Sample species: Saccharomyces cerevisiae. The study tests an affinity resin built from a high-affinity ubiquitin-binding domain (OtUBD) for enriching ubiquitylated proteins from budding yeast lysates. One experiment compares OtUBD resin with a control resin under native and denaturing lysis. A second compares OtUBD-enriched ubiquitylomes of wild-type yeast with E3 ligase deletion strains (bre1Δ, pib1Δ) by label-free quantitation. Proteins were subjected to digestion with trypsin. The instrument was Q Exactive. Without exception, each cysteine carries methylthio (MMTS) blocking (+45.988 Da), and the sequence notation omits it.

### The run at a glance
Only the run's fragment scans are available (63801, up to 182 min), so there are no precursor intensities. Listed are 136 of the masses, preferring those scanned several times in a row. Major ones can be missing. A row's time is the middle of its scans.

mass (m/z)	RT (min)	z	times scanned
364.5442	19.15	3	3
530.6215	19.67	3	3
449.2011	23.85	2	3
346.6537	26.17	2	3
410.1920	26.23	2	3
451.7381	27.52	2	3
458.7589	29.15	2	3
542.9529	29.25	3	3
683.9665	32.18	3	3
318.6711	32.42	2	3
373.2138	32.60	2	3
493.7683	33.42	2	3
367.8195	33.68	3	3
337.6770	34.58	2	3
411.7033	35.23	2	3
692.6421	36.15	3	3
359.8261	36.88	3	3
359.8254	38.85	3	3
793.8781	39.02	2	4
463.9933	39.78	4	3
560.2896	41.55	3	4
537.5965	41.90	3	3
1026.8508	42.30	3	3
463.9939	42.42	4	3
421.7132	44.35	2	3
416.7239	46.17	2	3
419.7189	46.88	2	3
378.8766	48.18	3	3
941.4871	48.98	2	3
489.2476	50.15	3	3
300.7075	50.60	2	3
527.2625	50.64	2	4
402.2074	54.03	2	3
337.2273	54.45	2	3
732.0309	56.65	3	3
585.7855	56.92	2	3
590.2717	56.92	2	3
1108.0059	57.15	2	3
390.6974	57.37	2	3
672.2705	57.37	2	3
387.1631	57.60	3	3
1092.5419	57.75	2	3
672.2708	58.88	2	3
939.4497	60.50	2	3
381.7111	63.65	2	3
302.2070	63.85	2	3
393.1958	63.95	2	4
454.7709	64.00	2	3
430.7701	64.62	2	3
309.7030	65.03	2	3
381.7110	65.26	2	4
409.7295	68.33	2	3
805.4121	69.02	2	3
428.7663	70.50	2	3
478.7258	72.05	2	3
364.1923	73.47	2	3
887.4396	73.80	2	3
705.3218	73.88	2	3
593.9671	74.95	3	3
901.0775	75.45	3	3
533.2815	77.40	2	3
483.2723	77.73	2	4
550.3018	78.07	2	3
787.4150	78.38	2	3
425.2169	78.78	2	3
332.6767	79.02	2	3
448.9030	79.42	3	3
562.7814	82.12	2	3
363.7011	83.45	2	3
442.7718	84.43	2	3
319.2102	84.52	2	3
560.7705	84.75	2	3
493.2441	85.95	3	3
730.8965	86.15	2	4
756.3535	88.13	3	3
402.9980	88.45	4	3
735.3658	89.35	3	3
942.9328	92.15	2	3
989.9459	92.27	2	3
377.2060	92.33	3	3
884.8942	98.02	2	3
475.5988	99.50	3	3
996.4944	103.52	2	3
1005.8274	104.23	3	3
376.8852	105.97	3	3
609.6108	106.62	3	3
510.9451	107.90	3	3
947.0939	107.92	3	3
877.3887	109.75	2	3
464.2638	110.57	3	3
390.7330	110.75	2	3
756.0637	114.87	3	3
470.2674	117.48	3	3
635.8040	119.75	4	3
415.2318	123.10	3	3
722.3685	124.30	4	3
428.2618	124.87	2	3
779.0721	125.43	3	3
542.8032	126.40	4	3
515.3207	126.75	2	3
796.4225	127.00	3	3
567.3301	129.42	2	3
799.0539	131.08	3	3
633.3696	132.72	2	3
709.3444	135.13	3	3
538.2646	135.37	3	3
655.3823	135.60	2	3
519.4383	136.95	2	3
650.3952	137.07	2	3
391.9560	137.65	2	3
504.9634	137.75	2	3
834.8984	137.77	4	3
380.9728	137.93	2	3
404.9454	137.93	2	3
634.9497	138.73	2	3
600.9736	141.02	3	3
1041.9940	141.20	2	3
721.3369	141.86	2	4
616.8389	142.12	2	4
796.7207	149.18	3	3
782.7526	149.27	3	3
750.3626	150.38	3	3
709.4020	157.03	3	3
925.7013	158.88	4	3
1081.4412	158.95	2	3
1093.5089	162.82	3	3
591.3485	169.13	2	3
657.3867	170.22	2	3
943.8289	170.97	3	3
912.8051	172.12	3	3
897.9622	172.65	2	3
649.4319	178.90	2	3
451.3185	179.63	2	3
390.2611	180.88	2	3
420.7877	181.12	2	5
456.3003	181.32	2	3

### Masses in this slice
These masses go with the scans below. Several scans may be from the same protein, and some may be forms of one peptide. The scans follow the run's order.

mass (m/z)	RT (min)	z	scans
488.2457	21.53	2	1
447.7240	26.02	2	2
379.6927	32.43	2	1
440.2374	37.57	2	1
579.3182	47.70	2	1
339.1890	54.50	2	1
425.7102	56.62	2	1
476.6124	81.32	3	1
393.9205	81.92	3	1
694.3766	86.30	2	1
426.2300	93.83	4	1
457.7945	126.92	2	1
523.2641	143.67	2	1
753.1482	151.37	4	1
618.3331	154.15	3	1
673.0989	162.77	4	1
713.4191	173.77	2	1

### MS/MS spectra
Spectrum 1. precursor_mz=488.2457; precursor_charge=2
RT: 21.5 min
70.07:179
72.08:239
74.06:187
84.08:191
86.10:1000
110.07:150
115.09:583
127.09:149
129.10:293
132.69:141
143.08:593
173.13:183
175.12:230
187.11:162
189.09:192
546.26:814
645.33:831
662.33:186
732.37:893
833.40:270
Peak identities: 175.12 y1 +R, 546.26 y4 +QNE, 645.33 y5 +V, 732.37 y6 +S, 833.40 y7 +T, 143.08 b2 +AA, 115.09 a2, 187.11 int SV, 189.09 int TS, 72.08 imm V, 74.06 imm T
Suggested sequence: AATSVQNER
Certainty: very strong, 99%
Also possible: none close

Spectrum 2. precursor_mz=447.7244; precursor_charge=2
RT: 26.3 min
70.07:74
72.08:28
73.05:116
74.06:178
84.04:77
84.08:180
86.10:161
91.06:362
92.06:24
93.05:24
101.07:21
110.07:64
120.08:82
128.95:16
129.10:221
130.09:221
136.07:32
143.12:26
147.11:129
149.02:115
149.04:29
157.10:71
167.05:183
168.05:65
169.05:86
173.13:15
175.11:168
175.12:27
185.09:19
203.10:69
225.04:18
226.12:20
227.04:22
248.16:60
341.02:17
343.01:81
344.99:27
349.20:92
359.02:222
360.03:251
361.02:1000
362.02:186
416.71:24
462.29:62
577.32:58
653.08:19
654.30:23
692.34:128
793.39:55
Peak identities: 147.11 y1 +K, 248.16 y2 +T, 349.20 y3 +T, 462.29 y4 +I, 577.32 y5 +D, 692.34 y6 +D, 793.39 y7 +T, 203.10 b2 +TT, 129.10 y1-H2O, 130.09 y1-NH3, 185.09 b2-H2O, 74.06 a1, 175.11 a2, 84.08 imm K-NH3, 86.10 imm L/I
Suggested sequence: TTDDITTK
Certainty: very strong, 99%
Also possible: none close

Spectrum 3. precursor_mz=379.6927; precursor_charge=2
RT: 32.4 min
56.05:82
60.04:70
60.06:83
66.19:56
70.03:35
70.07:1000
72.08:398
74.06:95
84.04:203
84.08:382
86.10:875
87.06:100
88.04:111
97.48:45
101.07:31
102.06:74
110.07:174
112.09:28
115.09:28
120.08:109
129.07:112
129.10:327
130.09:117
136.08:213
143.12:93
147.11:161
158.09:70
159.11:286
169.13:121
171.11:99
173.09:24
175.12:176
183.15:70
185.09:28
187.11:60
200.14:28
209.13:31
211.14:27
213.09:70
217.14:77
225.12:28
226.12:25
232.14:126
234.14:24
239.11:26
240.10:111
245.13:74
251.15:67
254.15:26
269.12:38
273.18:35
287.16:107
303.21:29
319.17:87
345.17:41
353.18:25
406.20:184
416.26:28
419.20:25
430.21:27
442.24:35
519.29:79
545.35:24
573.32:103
Peak identities: 175.12 y1 +R, 232.14 y2 +G, 319.17 y3 +S, 406.20 y4 +S, 519.29 y5 +L, 240.10 b2 +(-17.03)-QQ, 353.18 b3 +L, 158.09 y1-NH3, 84.04 a1, 345.17 int LSSG, 60.04 imm S, 86.10 imm L/I, 101.07 imm Q, 112.09 imm R-NH3
Suggested sequence: (-17.03)-QQLSSGR
Certainty: very strong, 99%
Also possible: none close

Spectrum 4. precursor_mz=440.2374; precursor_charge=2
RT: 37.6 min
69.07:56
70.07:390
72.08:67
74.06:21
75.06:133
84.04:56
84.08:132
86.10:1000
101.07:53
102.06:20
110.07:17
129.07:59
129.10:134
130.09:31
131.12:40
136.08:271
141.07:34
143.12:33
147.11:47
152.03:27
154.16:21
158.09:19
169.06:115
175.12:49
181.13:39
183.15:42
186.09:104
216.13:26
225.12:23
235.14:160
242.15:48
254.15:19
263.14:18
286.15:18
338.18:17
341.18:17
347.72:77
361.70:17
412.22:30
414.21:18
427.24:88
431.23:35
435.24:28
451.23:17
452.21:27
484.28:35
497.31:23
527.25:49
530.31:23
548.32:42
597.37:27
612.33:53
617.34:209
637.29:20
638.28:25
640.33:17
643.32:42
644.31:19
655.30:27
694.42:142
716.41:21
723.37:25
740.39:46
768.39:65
Peak identities: 175.12 y1 +R, 530.31 y4 +NLQ, 617.34 y5 +S, 716.41 y6 +V, 263.14 b2 +YV, 158.09 y1-NH3, 286.15 y2-NH3, 235.14 a2, 431.23 parent-H2O²⁺, 242.15 int LQ, 72.08 imm V, 84.04 imm Q-NH3, 86.10 imm L/I, 101.07 imm Q, 136.08 imm Y
Suggested sequence: YVSNLQR
Certainty: strong, 95%
Also possible: none close

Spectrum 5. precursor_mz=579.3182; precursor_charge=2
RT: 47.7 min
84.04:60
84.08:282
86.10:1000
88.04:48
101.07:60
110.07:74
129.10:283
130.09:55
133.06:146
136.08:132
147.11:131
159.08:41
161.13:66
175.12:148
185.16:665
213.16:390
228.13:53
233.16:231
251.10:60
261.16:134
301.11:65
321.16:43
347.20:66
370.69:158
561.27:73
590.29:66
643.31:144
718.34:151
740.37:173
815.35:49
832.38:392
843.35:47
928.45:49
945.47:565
Peak identities: 175.12 y1 +R, 347.20 y3 +TA, 590.29 y5 +NE, 718.34 y6 +Q, 832.38 y7 +N, 945.47 y8 +I, 213.16 b2 +IV, 815.35 y7-NH3, 928.45 y8-NH3, 185.16 a2, 228.13 int IN, 84.04 imm E-H2O, 86.10 imm L/I, 101.07 imm Q
Suggested sequence: IVINQNETAR
Certainty: very strong, 99%
Also possible: none close

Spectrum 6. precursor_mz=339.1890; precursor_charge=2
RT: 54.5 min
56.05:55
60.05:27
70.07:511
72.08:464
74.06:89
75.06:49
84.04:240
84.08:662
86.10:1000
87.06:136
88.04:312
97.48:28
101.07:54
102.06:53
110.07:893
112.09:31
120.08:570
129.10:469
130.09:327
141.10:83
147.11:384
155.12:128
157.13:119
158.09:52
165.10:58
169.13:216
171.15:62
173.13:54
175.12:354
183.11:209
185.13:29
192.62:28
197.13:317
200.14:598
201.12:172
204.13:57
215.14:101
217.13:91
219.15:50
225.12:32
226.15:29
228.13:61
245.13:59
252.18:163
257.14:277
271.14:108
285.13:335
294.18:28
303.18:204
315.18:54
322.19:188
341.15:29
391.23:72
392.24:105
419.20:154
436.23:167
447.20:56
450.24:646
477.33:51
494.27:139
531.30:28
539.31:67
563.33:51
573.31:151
Peak identities: no assignments
Suggested sequence: no confident match

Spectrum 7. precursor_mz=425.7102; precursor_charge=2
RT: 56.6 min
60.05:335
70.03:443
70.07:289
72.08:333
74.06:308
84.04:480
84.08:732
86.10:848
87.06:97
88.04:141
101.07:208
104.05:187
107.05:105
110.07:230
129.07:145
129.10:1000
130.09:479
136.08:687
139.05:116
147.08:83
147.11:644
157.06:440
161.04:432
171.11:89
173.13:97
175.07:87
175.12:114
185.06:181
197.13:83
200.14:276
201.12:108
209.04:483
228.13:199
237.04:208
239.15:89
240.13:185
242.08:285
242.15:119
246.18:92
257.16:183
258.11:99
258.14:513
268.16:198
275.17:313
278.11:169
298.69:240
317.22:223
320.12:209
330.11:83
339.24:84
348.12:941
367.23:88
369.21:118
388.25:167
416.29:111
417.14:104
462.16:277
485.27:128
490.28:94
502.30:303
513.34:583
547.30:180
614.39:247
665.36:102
Peak identities: 147.11 y1 +K, 246.18 y2 +V, 317.22 y3 +A, 416.29 y4 +V, 513.34 y5 +P, 614.39 y6 +T, 237.04 b2 +SC, 129.10 y1-H2O, 130.09 y1-NH3, 298.69 y6-H2O²⁺, 60.05 a1, 209.04 a2, 268.16 int PVA, 367.23 int PVAV, 369.21 int TPVA, 70.07 imm P, 72.08 imm V, 74.06 imm T, 84.08 imm K-NH3
Suggested sequence: SCTPVAVK
Certainty: very strong, 99%
Also possible: none close

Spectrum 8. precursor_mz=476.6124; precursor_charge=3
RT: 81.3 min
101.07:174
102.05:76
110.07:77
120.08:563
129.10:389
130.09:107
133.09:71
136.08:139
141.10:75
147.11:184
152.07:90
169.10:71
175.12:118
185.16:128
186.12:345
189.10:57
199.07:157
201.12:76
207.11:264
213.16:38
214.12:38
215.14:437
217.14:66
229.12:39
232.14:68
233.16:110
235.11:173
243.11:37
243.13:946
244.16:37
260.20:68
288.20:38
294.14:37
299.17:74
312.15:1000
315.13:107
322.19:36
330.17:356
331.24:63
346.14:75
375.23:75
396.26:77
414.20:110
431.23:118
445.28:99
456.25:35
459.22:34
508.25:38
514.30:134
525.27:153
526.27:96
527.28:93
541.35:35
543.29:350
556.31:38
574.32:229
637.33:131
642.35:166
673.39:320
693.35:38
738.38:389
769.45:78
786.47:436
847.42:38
Peak identities: 147.11 y1 +K, 260.20 y2 +L, 331.24 y3 +A, 445.28 y4 +N, 574.32 y5 +E, 673.39 y6 +V, 786.47 y7 +L, 456.25 b4, 543.29 b5 +S, 642.35 b6 +V, 129.10 y1-H2O, 130.09 y1-NH3, 556.31 y5-H2O, 769.45 y7-NH3, 525.27 b5-H2O, 526.27 b5-NH3, 299.17 int NAL, 315.13 int ENA, 414.20 int VENA, 102.05 imm E
Suggested sequence: NKVNSVLVENALK
Certainty: strong, 95%
Also possible: none close

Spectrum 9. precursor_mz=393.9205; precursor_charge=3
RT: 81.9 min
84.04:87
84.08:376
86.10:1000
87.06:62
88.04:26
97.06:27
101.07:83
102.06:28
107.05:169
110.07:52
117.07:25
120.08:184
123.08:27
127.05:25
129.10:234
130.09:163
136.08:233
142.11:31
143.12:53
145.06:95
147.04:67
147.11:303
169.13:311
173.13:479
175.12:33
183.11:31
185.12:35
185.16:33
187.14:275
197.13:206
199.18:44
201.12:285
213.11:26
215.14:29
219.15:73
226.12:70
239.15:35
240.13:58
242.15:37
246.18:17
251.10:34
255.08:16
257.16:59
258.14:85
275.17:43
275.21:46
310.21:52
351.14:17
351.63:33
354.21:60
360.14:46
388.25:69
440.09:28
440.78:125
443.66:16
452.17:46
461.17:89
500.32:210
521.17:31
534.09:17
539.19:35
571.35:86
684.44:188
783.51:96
Peak identities: 147.11 y1 +K, 275.21 y2 +K, 500.32 y4 +PQ, 571.35 y5 +A, 684.44 y6 +L, 783.51 y7 +V, 440.78 y8²⁺ +P, 201.12 b2 +SL, 129.10 y1-H2O, 130.09 y1-NH3, 242.15 y4-NH3²⁺, 183.11 b2-H2O, 173.13 a2, 169.13 int VP-CO, 197.13 int VP, 226.12 int PQ, 257.16 int QK, 310.21 int LVP, 354.21 int PQK, 84.04 imm Q-NH3, 84.08 imm K-NH3, 86.10 imm L/I, 101.07 imm Q
Suggested sequence: SLVPVLAPQKK
Certainty: very strong, 99%
Also possible: none close

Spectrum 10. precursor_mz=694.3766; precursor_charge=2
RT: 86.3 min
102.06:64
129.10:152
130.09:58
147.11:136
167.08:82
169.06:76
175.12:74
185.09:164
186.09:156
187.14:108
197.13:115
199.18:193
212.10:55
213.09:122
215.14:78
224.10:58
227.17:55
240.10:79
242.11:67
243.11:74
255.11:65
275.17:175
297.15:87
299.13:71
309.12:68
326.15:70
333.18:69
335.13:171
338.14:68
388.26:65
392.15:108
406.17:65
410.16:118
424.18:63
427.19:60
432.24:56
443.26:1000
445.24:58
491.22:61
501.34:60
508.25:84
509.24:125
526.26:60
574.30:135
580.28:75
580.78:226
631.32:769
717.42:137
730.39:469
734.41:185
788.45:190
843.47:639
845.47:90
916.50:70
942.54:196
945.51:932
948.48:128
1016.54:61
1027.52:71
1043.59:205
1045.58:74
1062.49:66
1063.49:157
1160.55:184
Peak identities: 147.11 y1 +K, 275.17 y2 +Q, 388.26 y3 +L, 501.34 y4 +I, 717.42 y6 +SE, 788.45 y7 +A, 916.50 y8 +Q, 215.14 b2 +LT, 129.10 y1-H2O, 130.09 y1-NH3, 197.13 b2-H2O, 187.14 a2, 102.06 imm E
Suggested sequence: LTEQQASEILQK
Certainty: strong, 90%
Also possible: none close

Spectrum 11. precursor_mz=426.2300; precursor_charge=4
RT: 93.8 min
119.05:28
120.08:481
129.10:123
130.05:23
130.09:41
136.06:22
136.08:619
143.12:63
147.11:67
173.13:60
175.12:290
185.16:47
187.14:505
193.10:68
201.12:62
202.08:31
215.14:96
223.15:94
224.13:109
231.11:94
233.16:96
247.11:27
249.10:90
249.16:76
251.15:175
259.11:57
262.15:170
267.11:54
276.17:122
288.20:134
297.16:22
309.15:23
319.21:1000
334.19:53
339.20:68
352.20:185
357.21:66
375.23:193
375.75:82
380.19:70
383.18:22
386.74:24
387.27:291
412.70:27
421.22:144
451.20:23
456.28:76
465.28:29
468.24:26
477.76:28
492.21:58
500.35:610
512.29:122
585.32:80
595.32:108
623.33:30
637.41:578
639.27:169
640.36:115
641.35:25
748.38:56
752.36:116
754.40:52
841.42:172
Peak identities: 175.12 y1 +R, 288.20 y2 +L, 512.29 y4 +SH, 640.36 y5 +Q, 754.40 y6 +N, 841.42 y7 +S, 421.22 y7²⁺, 477.76 y8²⁺ +I, 357.21 b3 +DKL, 456.28 b4 +V, 585.32 b5 +E, 748.38 b6 +Y, 623.33 y5-NH3, 412.70 y7-NH3²⁺, 339.20 b3-H2O, 136.08 imm Y
Suggested sequence: DKLVEYISNQSHLR
Certainty: very strong, 99%
Also possible: none close

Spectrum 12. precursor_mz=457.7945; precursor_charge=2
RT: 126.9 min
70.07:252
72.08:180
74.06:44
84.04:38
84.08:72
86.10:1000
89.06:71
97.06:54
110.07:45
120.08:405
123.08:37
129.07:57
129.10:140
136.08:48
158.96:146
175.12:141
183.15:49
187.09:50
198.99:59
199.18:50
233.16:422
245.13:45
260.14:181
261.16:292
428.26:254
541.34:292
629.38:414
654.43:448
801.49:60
Peak identities: 801.49 y7, 428.26 b4, 541.34 b5 +L, 654.43 b6 +I, 129.10 y1-H2O, 74.06 imm T, 84.08 imm K-NH3, 86.10 imm L/I
Suggested sequence: LGRTLINK
Certainty: strong, 95%
Also possible: none close

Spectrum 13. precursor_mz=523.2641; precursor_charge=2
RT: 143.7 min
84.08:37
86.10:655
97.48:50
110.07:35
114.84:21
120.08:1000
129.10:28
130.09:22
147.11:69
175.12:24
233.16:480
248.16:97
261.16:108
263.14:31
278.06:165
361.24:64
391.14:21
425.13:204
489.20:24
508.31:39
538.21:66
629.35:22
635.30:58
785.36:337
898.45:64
Peak identities: 147.11 y1 +K, 248.16 y2 +T, 361.24 y3 +I, 508.31 y4 +F, 785.36 y6 +CQ, 898.45 y7 +L, 261.16 b2 +FL, 538.21 b4 +CQ, 129.10 y1-H2O, 130.09 y1-NH3, 233.16 a2, 278.06 int CQ, 391.14 int LCQ, 425.13 int CQF, 84.08 imm K-NH3, 86.10 imm L/I, 120.08 imm F
Suggested sequence: FLCQFITK
Certainty: very strong, 99%
Also possible: none close

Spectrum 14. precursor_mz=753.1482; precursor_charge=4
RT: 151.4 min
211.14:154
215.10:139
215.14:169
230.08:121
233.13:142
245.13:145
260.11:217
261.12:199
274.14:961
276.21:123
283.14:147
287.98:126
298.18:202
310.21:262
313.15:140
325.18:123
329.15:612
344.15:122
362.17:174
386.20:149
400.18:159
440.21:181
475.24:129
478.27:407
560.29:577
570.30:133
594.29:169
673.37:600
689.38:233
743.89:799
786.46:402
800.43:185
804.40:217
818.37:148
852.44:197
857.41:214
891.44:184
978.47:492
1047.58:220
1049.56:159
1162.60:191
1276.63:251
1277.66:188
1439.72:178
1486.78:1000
Peak identities: 560.29 y4, 673.37 y5 +I, 786.46 y6 +I, 1047.58 y8 +NF, 1162.60 y9 +D, 1276.63 y10 +N, 1486.78 y12 +PI, 743.89 y12²⁺, 800.43 y13²⁺ +I, 852.44 b7, 475.24 b8²⁺ +P, 298.18 int TPV, 310.21 int PVI, 325.18 int PIN, 362.17 int TPY, 440.21 int PIND
Suggested sequence: KKEFM(+15.99)ATPYTPVIPINDNFIITHFR picked at isotope +1
Certainty: strong, 90%
Also possible: none close

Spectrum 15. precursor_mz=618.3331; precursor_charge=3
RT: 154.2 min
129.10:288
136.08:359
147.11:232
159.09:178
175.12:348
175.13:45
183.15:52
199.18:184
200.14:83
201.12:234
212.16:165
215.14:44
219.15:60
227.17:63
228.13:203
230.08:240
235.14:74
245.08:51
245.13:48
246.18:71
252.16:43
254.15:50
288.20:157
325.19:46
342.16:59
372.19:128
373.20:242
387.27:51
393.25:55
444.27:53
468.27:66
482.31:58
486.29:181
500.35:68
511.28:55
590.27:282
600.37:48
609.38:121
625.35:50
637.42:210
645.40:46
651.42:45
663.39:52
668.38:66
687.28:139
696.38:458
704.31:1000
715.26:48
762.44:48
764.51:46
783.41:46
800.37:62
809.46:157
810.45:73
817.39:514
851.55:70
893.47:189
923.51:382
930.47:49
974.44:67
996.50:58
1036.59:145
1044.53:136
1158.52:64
Peak identities: 175.12 y1 +R, 590.27 y4 +WND, 704.31 y5 +N, 817.39 y6 +I, 930.47 y7 +L, 1044.53 y8 +N, 342.16 b3 +FGH, 625.35 b6 +LGL, 696.38 b7 +A, 809.46 b8 +I, 923.51 b9 +N, 1036.59 b10 +L, 687.28 y5-NH3, 800.37 y6-NH3, 199.18 int LI-CO, 200.14 int IN-CO, 227.17 int LI, 228.13 int IN, 230.08 int ND, 159.09 imm W
Suggested sequence: FGHLGLAINLINWNDR
Certainty: very strong, 99%
Also possible: none close

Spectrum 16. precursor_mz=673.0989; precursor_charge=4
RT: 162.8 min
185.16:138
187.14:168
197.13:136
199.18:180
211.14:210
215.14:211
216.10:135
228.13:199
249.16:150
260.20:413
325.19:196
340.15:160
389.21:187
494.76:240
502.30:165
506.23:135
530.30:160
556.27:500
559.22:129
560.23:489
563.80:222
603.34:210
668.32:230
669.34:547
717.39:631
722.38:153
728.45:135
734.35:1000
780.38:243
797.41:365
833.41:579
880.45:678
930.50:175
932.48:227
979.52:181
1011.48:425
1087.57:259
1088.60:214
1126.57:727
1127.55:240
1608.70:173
Peak identities: 260.20 y2 +LK, 556.27 y4 +CF, 669.34 y5 +L, 797.41 y6 +Q, 1011.48 y8 +DV, 1126.57 b9, 563.80 b9²⁺, 780.38 y6-NH3, 668.32 y11-H2O²⁺, 717.39 b12-NH3²⁺, 249.16 a2, 325.19 int PLN
Suggested sequence: IYNHKDELLPLNIDDVQLCFLK
Certainty: strong, 90%
Also possible: none close

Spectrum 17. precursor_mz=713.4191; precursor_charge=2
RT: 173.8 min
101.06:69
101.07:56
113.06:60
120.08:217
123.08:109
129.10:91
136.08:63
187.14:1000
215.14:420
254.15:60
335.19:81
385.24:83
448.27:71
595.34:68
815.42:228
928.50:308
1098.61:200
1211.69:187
Peak identities: 335.19 y3 +STK, 448.27 y4 +L, 595.34 y5 +F, 815.42 y7 +GY, 928.50 y8 +I, 1098.61 y10 +GI, 1211.69 y11 +L, 215.14 b2 +TI, 385.24 b4 +LG, 129.10 y1-H2O, 187.14 a2, 120.08 imm F, 136.08 imm Y
Suggested sequence: TILGIIGYFLSTK
Certainty: very strong, 99%
Also possible: none close

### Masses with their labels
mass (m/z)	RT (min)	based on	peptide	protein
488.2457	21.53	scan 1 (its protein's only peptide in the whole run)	AATSVQNER	RAD52 (rests on one peptide)
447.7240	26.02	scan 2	TTDDITTK	EMC1
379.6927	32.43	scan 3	(-17.03)-QQLSSGR	SNA3
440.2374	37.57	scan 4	YVSNLQR	AIM44
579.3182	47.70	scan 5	IVINQNETAR	AIM44
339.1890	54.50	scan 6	unlabelled	-
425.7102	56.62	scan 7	SCTPVAVK	GDA1
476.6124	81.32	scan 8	NKVNSVLVENALK	GDA1
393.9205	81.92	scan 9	SLVPVLAPQKK	AIM44
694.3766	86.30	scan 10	LTEQQASEILQK	SEN1
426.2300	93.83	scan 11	DKLVEYISNQSHLR	CPS1
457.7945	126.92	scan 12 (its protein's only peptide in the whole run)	LGRTLINK	EXO5 (rests on one peptide)
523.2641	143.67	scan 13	FLCQFITK	PNG1
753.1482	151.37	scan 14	KKEFM(+15.99)ATPYTPVIPINDNFIITHFR picked at isotope +1	EMC1
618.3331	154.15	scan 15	FGHLGLAINLINWNDR	DHH1
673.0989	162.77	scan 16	IYNHKDELLPLNIDDVQLCFLK	ERG29
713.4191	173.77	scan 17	TILGIIGYFLSTK	SEN1

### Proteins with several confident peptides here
- Scans 2 and 14: 2 peptides of ER membrane protein complex subunit 1 (EMC1, P25574). These scans cover residues 612-619 and 653-677 of its 760 residues.
- Scans 4, 5 and 9: 3 peptides of Altered inheritance of mitochondria protein 44 (AIM44, Q99299). These scans cover residues 102-111, 356-362 and 368-378 of its 758 residues.
- Scans 7 and 8: 2 peptides of Guanosine-diphosphatase (GDA1, P32621). These scans cover residues 163-170 and 298-310 of its 518 residues.
- Scans 10 and 17: 2 peptides of Helicase SEN1 (SEN1, Q00416). These scans cover residues 897-908 and 1366-1378 of its 2231 residues.